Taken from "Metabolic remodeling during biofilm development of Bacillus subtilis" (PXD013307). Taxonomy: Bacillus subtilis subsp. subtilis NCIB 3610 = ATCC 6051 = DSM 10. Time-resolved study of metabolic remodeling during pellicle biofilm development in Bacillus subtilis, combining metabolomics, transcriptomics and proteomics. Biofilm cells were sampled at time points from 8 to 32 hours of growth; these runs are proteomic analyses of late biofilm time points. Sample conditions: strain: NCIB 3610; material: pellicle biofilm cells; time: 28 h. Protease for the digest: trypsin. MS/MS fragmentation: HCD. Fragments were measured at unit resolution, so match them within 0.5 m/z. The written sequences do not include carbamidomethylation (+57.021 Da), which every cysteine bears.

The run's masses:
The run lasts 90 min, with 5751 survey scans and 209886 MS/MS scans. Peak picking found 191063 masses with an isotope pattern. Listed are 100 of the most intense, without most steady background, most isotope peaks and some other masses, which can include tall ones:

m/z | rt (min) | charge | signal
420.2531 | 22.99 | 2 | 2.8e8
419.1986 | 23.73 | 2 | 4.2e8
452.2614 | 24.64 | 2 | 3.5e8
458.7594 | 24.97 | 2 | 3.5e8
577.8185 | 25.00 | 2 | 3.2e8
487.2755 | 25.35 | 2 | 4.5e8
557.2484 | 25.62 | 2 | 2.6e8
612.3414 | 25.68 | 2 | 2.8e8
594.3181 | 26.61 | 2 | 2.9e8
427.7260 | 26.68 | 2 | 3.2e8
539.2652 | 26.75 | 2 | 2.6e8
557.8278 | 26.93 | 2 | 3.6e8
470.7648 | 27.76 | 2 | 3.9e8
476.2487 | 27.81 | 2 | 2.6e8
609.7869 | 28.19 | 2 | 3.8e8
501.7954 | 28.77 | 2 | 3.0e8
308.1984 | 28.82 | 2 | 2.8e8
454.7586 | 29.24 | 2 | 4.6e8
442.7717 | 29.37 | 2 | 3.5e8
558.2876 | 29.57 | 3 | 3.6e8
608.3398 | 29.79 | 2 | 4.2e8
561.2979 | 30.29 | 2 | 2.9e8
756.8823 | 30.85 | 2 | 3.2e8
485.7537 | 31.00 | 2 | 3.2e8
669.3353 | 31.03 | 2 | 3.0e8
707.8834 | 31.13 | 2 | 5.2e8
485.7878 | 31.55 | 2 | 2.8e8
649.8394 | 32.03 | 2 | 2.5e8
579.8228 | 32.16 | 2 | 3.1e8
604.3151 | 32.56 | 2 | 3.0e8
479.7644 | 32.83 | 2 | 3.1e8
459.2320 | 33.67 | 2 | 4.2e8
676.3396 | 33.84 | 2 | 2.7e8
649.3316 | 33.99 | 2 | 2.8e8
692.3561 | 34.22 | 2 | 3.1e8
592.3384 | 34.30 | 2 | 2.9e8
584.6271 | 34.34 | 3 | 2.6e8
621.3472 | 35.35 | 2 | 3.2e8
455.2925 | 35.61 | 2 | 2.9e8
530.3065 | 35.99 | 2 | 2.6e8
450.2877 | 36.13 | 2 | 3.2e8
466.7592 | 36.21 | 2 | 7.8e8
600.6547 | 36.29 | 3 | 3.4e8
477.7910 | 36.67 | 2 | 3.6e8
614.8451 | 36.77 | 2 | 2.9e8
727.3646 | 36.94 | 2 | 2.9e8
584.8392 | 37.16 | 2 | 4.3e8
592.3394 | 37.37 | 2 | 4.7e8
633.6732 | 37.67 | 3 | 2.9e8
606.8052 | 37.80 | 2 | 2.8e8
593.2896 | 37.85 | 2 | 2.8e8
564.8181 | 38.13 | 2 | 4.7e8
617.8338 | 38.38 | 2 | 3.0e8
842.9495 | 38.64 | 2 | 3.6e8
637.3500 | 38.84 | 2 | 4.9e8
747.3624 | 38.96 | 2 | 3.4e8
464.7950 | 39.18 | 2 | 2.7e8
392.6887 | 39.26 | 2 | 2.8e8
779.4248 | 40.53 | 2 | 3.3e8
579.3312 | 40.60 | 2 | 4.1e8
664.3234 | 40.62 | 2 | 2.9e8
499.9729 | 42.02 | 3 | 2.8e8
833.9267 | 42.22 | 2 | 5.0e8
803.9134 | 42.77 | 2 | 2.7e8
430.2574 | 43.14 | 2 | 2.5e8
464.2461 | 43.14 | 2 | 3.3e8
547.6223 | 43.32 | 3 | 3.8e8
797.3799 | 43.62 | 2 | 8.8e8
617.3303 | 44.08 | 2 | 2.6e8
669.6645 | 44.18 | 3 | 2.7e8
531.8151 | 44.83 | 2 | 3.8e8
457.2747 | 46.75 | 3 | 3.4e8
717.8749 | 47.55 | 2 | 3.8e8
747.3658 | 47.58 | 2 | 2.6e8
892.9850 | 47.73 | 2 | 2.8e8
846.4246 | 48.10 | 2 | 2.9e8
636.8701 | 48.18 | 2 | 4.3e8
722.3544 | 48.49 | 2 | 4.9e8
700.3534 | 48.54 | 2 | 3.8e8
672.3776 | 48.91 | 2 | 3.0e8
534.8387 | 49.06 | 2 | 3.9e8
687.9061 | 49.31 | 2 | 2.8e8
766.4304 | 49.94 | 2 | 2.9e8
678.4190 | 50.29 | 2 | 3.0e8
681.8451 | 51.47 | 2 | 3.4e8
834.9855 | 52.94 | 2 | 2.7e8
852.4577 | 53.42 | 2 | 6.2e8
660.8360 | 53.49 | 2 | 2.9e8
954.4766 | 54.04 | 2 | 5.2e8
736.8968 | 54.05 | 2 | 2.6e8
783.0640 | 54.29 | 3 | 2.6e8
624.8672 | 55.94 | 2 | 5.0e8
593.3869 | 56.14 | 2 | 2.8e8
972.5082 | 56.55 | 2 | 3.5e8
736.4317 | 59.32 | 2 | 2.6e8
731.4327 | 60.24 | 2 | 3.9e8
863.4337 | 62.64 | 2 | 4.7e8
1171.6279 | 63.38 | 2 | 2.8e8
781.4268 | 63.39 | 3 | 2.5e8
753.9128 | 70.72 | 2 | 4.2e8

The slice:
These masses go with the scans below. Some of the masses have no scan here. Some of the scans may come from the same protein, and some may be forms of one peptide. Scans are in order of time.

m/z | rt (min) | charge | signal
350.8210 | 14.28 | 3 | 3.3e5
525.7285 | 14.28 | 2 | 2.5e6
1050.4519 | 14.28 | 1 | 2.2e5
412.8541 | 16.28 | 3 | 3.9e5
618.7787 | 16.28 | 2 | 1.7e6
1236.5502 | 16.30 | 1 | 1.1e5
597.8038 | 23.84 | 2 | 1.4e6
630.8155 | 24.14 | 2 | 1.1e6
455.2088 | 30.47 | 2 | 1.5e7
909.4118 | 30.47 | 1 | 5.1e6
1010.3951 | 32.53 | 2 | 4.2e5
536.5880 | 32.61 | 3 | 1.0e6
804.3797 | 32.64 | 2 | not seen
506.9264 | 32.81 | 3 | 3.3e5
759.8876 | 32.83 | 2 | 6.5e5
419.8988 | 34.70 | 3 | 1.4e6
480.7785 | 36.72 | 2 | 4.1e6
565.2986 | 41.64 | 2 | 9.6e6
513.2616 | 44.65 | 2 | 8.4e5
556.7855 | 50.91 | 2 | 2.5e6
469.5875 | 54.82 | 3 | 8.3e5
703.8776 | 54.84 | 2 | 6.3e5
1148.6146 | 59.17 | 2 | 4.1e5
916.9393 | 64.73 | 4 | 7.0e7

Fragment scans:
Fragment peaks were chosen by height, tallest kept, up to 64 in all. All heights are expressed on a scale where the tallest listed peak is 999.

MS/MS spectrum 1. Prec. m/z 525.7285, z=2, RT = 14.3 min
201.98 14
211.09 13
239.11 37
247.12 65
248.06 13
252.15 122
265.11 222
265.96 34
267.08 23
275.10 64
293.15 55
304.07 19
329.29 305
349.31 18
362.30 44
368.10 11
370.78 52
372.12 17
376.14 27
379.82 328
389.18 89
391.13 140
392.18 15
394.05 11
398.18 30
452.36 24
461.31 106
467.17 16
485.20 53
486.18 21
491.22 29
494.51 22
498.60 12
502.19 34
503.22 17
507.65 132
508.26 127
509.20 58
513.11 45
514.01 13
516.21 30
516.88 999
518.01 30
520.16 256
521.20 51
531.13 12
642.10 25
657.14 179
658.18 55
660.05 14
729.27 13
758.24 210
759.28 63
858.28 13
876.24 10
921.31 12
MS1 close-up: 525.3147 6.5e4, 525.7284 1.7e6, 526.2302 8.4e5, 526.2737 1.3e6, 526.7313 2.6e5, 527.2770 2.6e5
Peaks accounted for: y2 at 304.07; y3 at 391.13; y4 at 520.16; y5 at 657.14; y5²⁺ at 329.29; y6 at 758.24; y6²⁺ at 379.82; y7²⁺ at 461.31; b2 at 293.15; b4 at 531.13; b7 at 876.24; y4-H2O at 502.19; b2-H2O at 275.10; b3-H2O at 376.14; b4-H2O at 513.11; b5-H2O at 642.10; a2 at 265.11; parent-H2O²⁺ at 516.88; y3 13C at 392.18; b4-H2O 13C at 514.01; y4 13C at 521.20; y5 13C at 658.18; y6 13C at 759.28
Ranked matches:
- EYTHESER 0.99
From: Putative sodium/proton-dependent alanine carrier protein YrbD (yrbD, O32060)

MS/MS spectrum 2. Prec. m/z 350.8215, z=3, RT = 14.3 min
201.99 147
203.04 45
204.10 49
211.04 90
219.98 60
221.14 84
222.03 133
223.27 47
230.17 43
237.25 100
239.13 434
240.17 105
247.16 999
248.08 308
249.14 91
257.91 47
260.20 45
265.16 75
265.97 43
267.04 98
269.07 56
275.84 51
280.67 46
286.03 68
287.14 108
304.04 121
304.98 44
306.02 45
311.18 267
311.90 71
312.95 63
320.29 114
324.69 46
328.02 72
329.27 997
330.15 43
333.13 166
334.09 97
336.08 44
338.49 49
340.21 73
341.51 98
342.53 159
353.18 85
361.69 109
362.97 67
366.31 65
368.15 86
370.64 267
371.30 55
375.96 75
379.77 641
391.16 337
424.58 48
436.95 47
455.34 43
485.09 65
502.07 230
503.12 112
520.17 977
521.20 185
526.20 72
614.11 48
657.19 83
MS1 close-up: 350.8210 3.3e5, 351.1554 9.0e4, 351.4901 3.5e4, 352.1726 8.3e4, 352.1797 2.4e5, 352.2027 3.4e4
Same neutral mass as scan 1, at another charge and at about the same time. The peaks in common include that scan's y2, y3, y4, y5, y5²⁺ and y6²⁺.
Peaks accounted for: y2 at 304.04; y3 at 391.16; y4 at 520.17; y5 at 657.19; y5²⁺ at 329.27; y6²⁺ at 379.77; y2-NH3 at 287.14; a2 at 265.16; y4 13C at 521.20
Ranked matches:
- EYTHESER 0.98
From: Putative sodium/proton-dependent alanine carrier protein YrbD (yrbD, O32060)

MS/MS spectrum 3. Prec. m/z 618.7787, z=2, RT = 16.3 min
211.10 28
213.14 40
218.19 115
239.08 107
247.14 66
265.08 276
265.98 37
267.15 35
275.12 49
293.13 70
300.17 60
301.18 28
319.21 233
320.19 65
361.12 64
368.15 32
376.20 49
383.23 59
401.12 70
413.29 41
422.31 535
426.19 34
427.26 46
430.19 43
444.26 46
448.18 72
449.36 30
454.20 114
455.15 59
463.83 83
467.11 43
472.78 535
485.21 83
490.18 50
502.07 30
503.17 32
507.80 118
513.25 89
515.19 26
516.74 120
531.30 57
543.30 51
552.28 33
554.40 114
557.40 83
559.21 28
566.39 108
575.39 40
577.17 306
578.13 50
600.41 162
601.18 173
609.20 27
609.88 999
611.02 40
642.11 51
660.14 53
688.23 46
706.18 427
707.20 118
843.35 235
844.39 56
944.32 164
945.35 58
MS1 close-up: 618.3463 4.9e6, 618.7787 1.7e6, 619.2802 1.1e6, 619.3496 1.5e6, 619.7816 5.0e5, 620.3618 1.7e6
Compared with scan 2, this peptide measures about 186.10 Da heavier. Moved by the same mass, divided by the ion's charge: that scan's y2 to 490.18 (y4 here), y3 to 577.17 (y5 here), y4 to 706.18 (y6 here), y5 to 843.35 (y7 here), y5²⁺ to 422.31 (y7²⁺ here).
Peaks accounted for: y3 at 361.12; y4 at 490.18; y5 at 577.17; y6 at 706.18; y7 at 843.35; y7²⁺ at 422.31; y8 at 944.32; y8²⁺ at 472.78; y9²⁺ at 554.40; b2 at 293.13; b5 at 660.14; b8²⁺ at 516.74; b9²⁺ at 566.39; y5-H2O at 559.21; y6-H2O at 688.23; y8-H2O²⁺ at 463.83; b2-H2O at 275.12; b4-H2O at 513.25; b5-H2O at 642.11; a2 at 265.08; a4 at 503.17; parent-H2O²⁺ at 609.88; y5 13C at 578.13; y6 13C at 707.20; y7 13C at 844.39; y8 13C at 945.35
Ranked matches:
- EYTHESERVS 0.99
From: Putative sodium/proton-dependent alanine carrier protein YrbD (yrbD, O32060)

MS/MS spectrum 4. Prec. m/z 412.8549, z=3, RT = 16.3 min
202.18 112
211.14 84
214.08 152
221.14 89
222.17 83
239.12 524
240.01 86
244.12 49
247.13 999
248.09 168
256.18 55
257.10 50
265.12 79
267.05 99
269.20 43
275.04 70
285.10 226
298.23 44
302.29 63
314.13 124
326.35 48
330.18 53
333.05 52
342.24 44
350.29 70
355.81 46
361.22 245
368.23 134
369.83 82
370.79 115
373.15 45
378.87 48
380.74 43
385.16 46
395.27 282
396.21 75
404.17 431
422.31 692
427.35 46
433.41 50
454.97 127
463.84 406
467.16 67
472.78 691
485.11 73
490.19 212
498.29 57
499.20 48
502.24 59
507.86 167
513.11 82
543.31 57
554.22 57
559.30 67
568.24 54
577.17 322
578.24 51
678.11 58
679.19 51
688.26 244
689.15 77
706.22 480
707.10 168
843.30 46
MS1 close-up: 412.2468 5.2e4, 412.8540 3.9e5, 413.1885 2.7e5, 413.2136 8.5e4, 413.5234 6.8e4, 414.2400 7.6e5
The same neutral mass as scan 3, at another charge and at about the same time. Recurring here: scan 3's y3, y4, y5, y6, y7, y7²⁺, y8²⁺ and y9²⁺.
Peaks accounted for: y3 at 361.22; y4 at 490.19; y5 at 577.17; y6 at 706.22; y7 at 843.30; y7²⁺ at 422.31; y8²⁺ at 472.78; y9²⁺ at 554.22; y9³⁺ at 369.83; y6-H2O at 688.26; y8-H2O²⁺ at 463.84; b2-H2O at 275.04; b4-H2O at 513.11; b8-H2O²⁺ at 507.86; a2 at 265.12; y5 13C at 578.24; y6-H2O 13C at 689.15; y6 13C at 707.10
Ranked matches:
- EYTHESERVS 0.99
From: Putative sodium/proton-dependent alanine carrier protein YrbD (yrbD, O32060)

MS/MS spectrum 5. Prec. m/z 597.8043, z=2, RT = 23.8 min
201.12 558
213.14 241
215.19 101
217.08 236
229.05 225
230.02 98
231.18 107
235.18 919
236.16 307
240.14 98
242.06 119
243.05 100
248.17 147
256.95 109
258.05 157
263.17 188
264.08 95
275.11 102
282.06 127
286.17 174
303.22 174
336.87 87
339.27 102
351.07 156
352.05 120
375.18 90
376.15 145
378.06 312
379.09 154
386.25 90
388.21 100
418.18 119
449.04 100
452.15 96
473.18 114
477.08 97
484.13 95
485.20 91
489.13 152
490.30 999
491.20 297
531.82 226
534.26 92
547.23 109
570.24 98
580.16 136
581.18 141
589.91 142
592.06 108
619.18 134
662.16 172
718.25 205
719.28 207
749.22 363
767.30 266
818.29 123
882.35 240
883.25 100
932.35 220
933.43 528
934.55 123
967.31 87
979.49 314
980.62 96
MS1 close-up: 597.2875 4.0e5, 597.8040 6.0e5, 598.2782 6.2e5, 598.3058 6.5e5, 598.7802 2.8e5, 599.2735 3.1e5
Peaks accounted for: y2 at 248.17; y3 at 376.15; y4 at 490.30; y5 at 619.18; y6 at 718.25; y8 at 932.35; b2 at 263.17; b3 at 378.06; b4 at 477.08; y4-NH3 at 473.18; a2 at 235.18; y4 13C at 491.20
Ranked matches:
- YVDVVENQTK 0.99
From: Putative transport protein YubA (yubA, O32086)

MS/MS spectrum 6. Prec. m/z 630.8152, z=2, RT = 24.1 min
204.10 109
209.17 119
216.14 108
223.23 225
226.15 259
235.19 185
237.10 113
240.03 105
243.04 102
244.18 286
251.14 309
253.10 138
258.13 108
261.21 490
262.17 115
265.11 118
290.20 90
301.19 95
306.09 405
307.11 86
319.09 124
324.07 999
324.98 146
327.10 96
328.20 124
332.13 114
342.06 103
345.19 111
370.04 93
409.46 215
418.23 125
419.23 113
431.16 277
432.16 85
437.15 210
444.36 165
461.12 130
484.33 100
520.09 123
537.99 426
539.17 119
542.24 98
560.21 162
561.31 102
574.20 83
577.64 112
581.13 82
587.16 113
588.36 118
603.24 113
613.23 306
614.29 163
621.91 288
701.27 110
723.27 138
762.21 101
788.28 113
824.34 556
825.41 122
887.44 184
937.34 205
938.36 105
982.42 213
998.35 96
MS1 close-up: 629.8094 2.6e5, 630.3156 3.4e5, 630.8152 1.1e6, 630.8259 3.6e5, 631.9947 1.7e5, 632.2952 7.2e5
Peaks accounted for: y2 at 261.21; y4 at 431.16; y5 at 560.21; y6 at 723.27; y7 at 824.34; y8 at 937.34; y9²⁺ at 537.99; b3 at 324.07; b4 at 437.15; b6 at 701.27; y2-H2O at 243.04; y5-H2O at 542.24; b3-H2O at 306.09; b5-H2O at 520.09; b9-H2O at 982.42; parent-H2O²⁺ at 621.91; y4 13C at 432.16; y7 13C at 825.41; y8 13C at 938.36
Ranked matches:
- ADHITYEGLNK 0.99
From: Two-component system WalR/WalK regulatory protein YycI (yycI, Q45612)

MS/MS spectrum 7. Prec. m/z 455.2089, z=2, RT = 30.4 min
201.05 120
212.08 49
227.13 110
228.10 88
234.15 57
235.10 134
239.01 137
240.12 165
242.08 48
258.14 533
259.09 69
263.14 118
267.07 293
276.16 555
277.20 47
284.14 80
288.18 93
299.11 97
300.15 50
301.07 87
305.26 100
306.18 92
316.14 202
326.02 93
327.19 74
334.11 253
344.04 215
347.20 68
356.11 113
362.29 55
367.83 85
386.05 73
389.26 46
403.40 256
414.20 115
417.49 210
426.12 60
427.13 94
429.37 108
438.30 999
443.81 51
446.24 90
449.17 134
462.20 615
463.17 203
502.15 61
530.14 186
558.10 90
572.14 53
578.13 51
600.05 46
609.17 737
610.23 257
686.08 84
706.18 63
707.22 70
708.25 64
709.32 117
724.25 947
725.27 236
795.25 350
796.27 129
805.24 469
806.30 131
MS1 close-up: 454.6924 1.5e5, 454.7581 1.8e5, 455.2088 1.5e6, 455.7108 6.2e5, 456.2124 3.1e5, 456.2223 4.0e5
Peaks accounted for: y2 at 276.16; y3 at 462.20; y4 at 609.17; y4²⁺ at 305.26; y5 at 724.25; y6 at 795.25; b3 at 301.07; y5-H2O at 706.18; y5-NH3 at 707.22; parent-H2O²⁺ at 446.24; y3 13C at 463.17; y4 13C at 610.23; y5 13C at 725.27; y6 13C at 796.27
Ranked matches:
- NADFWEK 0.98
From: Putative sodium/proton-dependent alanine carrier protein YrbD (yrbD, O32060)

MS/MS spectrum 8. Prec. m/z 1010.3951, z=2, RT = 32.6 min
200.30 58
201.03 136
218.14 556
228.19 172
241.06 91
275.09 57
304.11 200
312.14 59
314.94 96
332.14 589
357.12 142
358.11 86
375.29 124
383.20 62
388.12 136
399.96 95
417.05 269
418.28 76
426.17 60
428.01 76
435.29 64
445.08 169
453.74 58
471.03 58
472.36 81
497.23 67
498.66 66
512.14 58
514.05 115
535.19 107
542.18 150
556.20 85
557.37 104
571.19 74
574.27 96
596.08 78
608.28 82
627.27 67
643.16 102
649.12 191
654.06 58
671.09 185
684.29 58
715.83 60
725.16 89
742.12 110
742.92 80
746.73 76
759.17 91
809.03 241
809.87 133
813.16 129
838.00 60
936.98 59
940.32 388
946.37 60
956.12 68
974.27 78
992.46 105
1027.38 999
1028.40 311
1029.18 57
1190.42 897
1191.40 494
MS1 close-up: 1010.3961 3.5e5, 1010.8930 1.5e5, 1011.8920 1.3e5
Peaks accounted for: y3 at 375.29; y4 at 535.19; y5 at 649.12; y7 at 940.32; y8 at 1027.38; y9 at 1190.42; b2 at 218.14; b3 at 332.14; b4 at 445.08; b5 at 574.27; b7 at 759.17; y3-H2O at 357.12; b3-NH3 at 314.94; b4-NH3 at 428.01; b5-H2O at 556.20; b5-NH3 at 557.37; b6-NH3 at 671.09; b7-NH3 at 742.12; b8-NH3 at 813.16; a4 at 417.05; y2 or a3 at 304.11; y8 13C at 1028.40; y9 13C at 1191.40
Ranked matches:
- GCNIENAAYSMCNCAER 0.99
From: Cytidine deaminase (cdd, P19079)

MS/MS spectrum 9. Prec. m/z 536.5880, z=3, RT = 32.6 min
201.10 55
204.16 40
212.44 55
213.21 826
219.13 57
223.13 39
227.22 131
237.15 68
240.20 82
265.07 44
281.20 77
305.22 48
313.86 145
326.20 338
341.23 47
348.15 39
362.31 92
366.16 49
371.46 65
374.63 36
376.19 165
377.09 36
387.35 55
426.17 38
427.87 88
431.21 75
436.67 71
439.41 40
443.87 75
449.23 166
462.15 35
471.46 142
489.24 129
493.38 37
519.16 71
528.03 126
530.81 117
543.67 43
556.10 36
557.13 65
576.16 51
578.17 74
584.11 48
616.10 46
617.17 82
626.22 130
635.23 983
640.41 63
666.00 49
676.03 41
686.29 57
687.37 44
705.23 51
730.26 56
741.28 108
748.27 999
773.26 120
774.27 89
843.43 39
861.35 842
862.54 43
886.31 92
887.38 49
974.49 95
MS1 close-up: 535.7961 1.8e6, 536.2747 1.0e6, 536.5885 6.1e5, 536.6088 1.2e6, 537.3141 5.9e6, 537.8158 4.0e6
Peaks accounted for: y3 at 426.17; y4 at 557.13; y5 at 686.29; y6 at 773.26; y6²⁺ at 387.35; y7 at 886.31; y7²⁺ at 443.87; y8²⁺ at 493.38; y11²⁺ at 676.03; b2-H2O at 240.20; b3-H2O at 341.23; parent-H2O³⁺ at 530.81; y7 13C at 887.38
Ranked matches:
- EQTYTVLSEMNHR 0.99
From: Putative transport protein YubA (yubA, O32086)

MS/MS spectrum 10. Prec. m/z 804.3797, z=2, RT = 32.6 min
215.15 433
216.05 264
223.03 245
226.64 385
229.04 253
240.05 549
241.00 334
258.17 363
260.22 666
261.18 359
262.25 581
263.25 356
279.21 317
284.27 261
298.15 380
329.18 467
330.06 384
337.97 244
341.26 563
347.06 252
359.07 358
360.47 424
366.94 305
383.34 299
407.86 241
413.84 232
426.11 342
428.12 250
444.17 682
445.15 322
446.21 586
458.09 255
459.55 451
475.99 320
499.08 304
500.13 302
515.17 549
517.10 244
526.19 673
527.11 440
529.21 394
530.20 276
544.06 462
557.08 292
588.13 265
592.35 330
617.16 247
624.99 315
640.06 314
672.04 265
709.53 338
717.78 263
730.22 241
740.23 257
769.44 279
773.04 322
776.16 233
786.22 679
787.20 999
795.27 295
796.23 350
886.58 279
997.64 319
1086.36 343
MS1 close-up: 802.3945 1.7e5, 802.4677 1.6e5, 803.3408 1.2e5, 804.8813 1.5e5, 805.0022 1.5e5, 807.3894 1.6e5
Same neutral mass as scan 9, in a different charge state and at about the same time. The peaks in common include scan 9's y3, y4 and y7.
Peaks accounted for: y3 at 426.11; y4 at 557.08; y7 at 886.58; y9 at 1086.36; y9²⁺ at 544.06; y12²⁺ at 740.23; b2 at 258.17; b3 at 359.07; b2-H2O at 240.05; parent-H2O²⁺ at 795.27
Ranked matches:
- EQTYTVLSEMNHR 0.99
From: Putative transport protein YubA (yubA, O32086)

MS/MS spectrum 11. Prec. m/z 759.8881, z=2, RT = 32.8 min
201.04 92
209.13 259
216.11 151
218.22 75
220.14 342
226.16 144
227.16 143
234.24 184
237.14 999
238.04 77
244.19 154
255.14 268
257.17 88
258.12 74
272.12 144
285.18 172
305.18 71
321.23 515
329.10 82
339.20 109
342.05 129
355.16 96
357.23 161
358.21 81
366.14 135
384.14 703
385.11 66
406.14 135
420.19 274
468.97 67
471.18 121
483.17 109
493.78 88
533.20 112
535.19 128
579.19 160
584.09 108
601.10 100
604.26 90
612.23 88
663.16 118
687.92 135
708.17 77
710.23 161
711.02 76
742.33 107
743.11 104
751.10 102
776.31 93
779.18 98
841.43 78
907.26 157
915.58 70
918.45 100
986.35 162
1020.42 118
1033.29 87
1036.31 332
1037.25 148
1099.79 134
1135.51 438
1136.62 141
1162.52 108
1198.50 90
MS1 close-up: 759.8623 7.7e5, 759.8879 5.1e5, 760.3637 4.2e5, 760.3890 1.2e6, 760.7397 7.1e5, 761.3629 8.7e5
Peaks accounted for: y2 at 234.24; y3 at 321.23; y4 at 420.19; y5 at 533.20; y6 at 604.26; y9 at 918.45; y11 at 1162.52; b2 at 244.19; b3 at 357.23; b5 at 601.10; b8 at 915.58; b9 at 986.35; b11 at 1198.50; b2-H2O at 226.16; b3-H2O at 339.20; a3 at 329.10; a2 or y2-H2O at 216.11; parent-H2O²⁺ at 751.10
Ranked matches:
- KDIEDDAQALVSSK 0.99
From: Two-component system WalR/WalK regulatory protein YycI (yycI, Q45612)

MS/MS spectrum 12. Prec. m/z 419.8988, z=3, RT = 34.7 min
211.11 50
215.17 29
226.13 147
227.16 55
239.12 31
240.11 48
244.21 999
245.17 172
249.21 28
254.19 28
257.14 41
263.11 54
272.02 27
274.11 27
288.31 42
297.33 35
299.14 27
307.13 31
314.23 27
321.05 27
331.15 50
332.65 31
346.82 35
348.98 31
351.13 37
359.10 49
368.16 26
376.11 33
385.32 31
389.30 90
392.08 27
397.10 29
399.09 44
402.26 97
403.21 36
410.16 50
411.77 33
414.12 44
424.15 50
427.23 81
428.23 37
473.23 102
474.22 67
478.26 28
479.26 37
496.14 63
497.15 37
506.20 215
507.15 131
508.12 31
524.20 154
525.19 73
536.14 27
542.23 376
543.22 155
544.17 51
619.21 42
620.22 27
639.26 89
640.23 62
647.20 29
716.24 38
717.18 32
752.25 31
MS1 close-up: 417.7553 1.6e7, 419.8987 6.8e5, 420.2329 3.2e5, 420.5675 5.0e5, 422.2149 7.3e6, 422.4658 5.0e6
Peaks accounted for: y2 at 244.21; y3 at 359.10; y4 at 506.20; y5 at 619.21; y8²⁺ at 473.23; b2 at 257.14; b4 at 427.23; b5 at 542.23; b6 at 639.26; y2-H2O at 226.13; b2-H2O at 239.12; b2-NH3 at 240.11; b5-H2O at 524.20; b5 13C at 543.22
Ranked matches:
- KQGLDPIFDPK 0.99
From: Putative sodium/proton-dependent alanine carrier protein YrbD (yrbD, O32060)

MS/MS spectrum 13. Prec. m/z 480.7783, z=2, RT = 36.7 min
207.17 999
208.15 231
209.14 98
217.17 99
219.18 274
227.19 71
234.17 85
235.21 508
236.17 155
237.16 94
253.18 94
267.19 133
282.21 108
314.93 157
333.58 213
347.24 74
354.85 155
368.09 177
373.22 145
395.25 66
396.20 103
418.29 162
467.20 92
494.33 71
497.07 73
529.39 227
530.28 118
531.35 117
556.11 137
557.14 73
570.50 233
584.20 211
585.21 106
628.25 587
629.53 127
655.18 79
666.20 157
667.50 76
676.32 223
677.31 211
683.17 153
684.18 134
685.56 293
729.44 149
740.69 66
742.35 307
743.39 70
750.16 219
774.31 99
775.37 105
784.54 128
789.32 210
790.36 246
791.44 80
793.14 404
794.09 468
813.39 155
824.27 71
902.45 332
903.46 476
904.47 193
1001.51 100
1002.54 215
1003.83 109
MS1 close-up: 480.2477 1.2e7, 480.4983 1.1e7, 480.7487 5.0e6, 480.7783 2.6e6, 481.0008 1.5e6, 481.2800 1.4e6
Peaks accounted for: y2 at 234.17; y3 at 347.24; y4 at 418.29; y6 at 628.25; y7 at 742.35; y8 at 813.39; b2 at 219.18; y2-NH3 at 217.17; y7 13C at 743.39
Ranked matches:
- FANPIALSK 0.90
From: Two-component system WalR/WalK regulatory protein YycI (yycI, Q45612)

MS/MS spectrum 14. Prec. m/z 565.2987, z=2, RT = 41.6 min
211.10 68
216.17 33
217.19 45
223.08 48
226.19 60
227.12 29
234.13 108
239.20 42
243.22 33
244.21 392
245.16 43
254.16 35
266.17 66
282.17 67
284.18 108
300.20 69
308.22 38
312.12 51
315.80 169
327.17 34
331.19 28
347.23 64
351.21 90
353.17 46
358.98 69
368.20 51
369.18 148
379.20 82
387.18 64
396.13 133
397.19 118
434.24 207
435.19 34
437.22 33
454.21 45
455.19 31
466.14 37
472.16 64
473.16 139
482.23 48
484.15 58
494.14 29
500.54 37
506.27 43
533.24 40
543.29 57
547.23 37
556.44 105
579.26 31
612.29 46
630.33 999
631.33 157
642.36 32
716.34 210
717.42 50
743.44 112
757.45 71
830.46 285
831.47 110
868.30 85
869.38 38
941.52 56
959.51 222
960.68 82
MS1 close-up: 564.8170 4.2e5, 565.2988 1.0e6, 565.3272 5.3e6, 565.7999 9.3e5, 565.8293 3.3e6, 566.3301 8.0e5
Relative to scan 12, the neutral mass is about 128.09 Da lighter. Shared peaks include scan 12's y2, y4 and y8²⁺.
Peaks accounted for: y2 at 244.21; y4 at 506.27; y6 at 716.34; y8²⁺ at 473.16; y2-H2O at 226.19; b3-NH3 at 282.17; b4-H2O at 396.13; b5-NH3 at 494.14; b8-H2O at 868.30; a7 at 743.44; parent-H2O²⁺ at 556.44; y6 13C at 717.42
Ranked matches:
- QGLDPIFDPK 0.99
From: Putative sodium/proton-dependent alanine carrier protein YrbD (yrbD, O32060)

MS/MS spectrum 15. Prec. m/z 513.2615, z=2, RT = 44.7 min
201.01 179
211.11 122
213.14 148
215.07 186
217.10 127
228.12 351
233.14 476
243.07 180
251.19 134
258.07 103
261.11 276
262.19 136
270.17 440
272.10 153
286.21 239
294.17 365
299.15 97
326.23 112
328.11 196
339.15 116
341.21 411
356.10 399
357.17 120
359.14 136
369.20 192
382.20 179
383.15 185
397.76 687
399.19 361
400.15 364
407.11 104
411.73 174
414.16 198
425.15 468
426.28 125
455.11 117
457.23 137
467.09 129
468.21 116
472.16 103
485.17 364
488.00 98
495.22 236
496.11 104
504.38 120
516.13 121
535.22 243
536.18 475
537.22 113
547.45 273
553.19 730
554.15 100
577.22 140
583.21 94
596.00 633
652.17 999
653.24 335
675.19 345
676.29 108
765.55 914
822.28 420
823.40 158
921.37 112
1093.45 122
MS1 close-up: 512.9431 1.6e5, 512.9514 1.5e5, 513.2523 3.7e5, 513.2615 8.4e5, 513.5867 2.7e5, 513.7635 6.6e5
Peaks accounted for: y2 at 294.17; y3 at 425.15; y4 at 553.19; y5 at 652.17; y6 at 765.55; y6²⁺ at 383.15; b2 at 261.11; y3-H2O at 407.11; b2-H2O at 243.07; b3-H2O at 356.10; b4-H2O at 455.11; b5-H2O at 583.21; a2 at 233.14; parent-H2O²⁺ at 504.38; b3-H2O 13C at 357.17; y3 13C at 426.28; y4 13C at 554.15; y5 13C at 653.24
Ranked matches:
- EMIVQMFK 0.90
From: Putative sodium/proton-dependent alanine carrier protein YrbD (yrbD, O32060)

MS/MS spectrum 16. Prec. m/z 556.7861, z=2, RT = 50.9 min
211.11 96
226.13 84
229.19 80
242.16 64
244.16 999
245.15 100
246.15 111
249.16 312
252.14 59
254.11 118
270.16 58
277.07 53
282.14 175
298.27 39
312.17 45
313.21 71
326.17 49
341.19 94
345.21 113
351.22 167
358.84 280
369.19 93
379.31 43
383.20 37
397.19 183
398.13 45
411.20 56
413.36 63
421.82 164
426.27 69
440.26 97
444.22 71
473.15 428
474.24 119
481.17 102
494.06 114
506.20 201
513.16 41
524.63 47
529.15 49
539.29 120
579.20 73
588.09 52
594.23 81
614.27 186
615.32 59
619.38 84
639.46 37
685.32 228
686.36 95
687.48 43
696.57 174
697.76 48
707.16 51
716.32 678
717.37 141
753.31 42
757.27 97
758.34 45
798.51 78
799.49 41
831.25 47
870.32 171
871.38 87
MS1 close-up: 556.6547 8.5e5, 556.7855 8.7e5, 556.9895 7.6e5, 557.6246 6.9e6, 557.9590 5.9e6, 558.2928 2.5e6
Relative to scan 14, the neutral mass is about 17.03 Da lighter. Shared peaks include scan 14's y2, y4, y6 and y8²⁺.
Peaks accounted for: y2 at 244.16; y4 at 506.20; y5 at 619.38; y6 at 716.32; y7 at 831.25; y8²⁺ at 473.15; b3 at 282.14; b4 at 397.19; b5 at 494.06; y2-H2O at 226.13; y3-H2O at 341.19; a3 at 254.11; a4 at 369.19; y6²⁺ or y3 at 358.84; b4 13C at 398.13; y6 13C at 717.37
Ranked matches:
- [Gln->pyro-Glu]-QGLDPIFDPK 0.99
From: Putative sodium/proton-dependent alanine carrier protein YrbD (yrbD, O32060)

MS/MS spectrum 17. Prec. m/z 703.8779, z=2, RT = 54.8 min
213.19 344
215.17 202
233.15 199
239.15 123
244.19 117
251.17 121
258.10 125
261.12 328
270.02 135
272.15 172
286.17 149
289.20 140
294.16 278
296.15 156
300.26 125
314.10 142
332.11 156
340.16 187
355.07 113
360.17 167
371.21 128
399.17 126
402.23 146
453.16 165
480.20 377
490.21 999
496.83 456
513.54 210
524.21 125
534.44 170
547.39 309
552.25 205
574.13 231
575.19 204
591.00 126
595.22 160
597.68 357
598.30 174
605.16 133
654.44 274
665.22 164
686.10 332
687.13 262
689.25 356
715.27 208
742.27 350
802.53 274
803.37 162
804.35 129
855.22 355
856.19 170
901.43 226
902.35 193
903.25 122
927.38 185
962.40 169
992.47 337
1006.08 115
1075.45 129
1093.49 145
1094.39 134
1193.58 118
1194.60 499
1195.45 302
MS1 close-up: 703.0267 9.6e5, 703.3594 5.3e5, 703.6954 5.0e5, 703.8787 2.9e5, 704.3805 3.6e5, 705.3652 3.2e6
Peaks accounted for: y2 at 294.16; y3 at 480.20; y4 at 595.22; y5 at 742.27; y6 at 855.22; y7 at 992.47; y7²⁺ at 496.83; y8 at 1093.49; y8²⁺ at 547.39; y9 at 1194.60; y9²⁺ at 597.68; y10²⁺ at 654.44; b2 at 213.19; b3 at 314.10; b5 at 552.25; b6 at 665.22; b8 at 927.38; y8-H2O at 1075.45; b3-H2O at 296.15; a3 at 286.17; y6 13C at 856.19; y9 13C at 1195.45
Ranked matches:
- VITTHLFDWFK 0.99
From: Putative transport protein YubA (yubA, O32086)

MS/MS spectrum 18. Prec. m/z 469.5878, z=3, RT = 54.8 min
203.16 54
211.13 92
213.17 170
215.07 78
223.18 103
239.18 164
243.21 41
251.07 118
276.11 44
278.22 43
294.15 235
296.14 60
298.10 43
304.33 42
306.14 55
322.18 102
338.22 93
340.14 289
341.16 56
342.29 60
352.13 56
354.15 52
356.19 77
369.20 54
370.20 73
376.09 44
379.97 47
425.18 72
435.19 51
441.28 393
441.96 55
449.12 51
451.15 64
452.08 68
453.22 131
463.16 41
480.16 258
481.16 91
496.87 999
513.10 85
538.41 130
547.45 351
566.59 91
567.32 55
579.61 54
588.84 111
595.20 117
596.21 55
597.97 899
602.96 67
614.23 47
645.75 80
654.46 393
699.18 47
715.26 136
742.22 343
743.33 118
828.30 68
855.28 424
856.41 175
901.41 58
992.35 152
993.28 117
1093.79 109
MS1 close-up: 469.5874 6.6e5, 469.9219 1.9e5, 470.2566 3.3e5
Same neutral mass as scan 17, in a different charge state and at about the same time. Recurring here: scan 17's y4, y5, y6, y7, y7²⁺, y8²⁺, y9²⁺ and y10²⁺.
Peaks accounted for: y2 at 294.15; y3 at 480.16; y4 at 595.20; y4²⁺ at 298.10; y5 at 742.22; y6 at 855.28; y7 at 992.35; y7²⁺ at 496.87; y8²⁺ at 547.45; y9²⁺ at 597.97; y10²⁺ at 654.46; b2 at 213.17; y2-H2O at 276.11; y3-NH3 at 463.16; y8-H2O²⁺ at 538.41; y9-H2O²⁺ at 588.84; b3-H2O at 296.14; y3 13C at 481.16; y4 13C at 596.21; y5 13C at 743.33; y6 13C at 856.41; y7 13C at 993.28
Ranked matches:
- VITTHLFDWFK 0.99
From: Putative transport protein YubA (yubA, O32086)

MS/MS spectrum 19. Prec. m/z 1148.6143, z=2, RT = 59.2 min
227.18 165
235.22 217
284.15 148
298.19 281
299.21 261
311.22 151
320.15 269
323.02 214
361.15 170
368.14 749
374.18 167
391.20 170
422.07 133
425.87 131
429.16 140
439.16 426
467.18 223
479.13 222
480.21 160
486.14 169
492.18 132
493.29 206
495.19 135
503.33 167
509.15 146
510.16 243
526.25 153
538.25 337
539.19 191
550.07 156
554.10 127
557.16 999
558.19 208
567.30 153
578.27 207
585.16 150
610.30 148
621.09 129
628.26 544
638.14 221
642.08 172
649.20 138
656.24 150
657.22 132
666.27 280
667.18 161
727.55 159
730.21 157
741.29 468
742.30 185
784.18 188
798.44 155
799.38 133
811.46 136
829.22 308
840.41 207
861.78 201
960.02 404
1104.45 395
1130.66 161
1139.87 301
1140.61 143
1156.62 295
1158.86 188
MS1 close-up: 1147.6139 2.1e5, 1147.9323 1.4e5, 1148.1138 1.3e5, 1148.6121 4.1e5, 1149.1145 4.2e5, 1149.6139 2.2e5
Peaks accounted for: y2 at 361.15; y4 at 557.16; y5 at 628.26; y6 at 741.29; y7 at 840.41; y10 at 1156.62; b3 at 368.14; b4 at 467.18; b5 at 538.25; b6 at 666.27; b7 at 829.22; y5-H2O at 610.30; b6-NH3 at 649.20; a4 at 439.16; a5 at 510.16; parent-H2O²⁺ at 1139.87; y4 13C at 558.19; b6 13C at 667.18; y6 13C at 742.30
Ranked matches:
- FGYVAQYPLTSTQVLAPVWR 0.99
From: Two-component system WalR/WalK regulatory protein YycI (yycI, Q45612)

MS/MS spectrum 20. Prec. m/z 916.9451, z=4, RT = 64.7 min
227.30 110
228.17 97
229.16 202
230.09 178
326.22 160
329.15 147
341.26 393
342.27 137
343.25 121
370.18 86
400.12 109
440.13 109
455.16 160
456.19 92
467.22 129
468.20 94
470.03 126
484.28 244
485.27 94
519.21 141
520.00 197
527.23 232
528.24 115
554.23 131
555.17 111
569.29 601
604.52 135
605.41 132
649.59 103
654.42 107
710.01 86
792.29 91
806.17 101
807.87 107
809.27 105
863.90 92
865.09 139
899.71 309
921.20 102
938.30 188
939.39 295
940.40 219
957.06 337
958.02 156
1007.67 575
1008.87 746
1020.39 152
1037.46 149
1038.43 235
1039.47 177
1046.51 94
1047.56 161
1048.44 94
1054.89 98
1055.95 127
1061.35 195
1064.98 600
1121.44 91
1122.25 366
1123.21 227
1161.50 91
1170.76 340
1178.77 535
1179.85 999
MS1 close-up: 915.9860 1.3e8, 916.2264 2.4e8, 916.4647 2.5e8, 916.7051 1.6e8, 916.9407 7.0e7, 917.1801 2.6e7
Peaks accounted for: -
Ranked matches: unknown

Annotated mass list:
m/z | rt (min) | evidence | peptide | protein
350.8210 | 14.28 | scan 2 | EYTHESER | yrbD
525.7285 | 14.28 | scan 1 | EYTHESER | yrbD
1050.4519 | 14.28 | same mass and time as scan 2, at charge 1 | EYTHESER | yrbD
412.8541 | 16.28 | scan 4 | EYTHESERVS | yrbD
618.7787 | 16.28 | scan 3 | EYTHESERVS | yrbD
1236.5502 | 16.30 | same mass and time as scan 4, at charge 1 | EYTHESERVS | yrbD
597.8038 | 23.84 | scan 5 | YVDVVENQTK | yubA
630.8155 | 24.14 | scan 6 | ADHITYEGLNK | yycI
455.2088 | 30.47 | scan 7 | NADFWEK | yrbD
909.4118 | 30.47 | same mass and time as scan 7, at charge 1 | NADFWEK | yrbD
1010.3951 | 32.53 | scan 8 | GCNIENAAYSMCNCAER | cdd
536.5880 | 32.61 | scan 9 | EQTYTVLSEMNHR | yubA
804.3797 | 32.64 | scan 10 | EQTYTVLSEMNHR | yubA
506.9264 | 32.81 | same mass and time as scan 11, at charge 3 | KDIEDDAQALVSSK | yycI
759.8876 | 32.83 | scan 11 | KDIEDDAQALVSSK | yycI
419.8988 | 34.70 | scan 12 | KQGLDPIFDPK | yrbD
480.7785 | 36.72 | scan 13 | FANPIALSK | yycI
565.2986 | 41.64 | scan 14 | QGLDPIFDPK | yrbD
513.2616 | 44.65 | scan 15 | EMIVQMFK | yrbD
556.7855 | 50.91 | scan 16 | [Gln->pyro-Glu]-QGLDPIFDPK | yrbD
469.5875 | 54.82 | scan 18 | VITTHLFDWFK | yubA
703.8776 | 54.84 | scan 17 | VITTHLFDWFK | yubA
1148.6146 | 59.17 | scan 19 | FGYVAQYPLTSTQVLAPVWR | yycI
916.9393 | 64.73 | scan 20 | not assigned | -

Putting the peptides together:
- Scans 1, 2, 3, 4, 7, 12, 14, 15 and 16: 6 peptides of Putative sodium/proton-dependent alanine carrier protein YrbD (yrbD, O32060). These scans cover residues 42-49, 452-462 and 468-484 of its 484 residues.
- Scans 5, 9, 10, 17 and 18: 3 peptides of Putative transport protein YubA (yubA, O32086). These scans cover residues 122-131, 217-229 and 359-369 of its 388 residues.
- Scans 6, 11, 13 and 19: 4 peptides of Two-component system WalR/WalK regulatory protein YycI (yycI, Q45612). These scans cover residues 49-59, 105-127 and 227-246 of its 280 residues.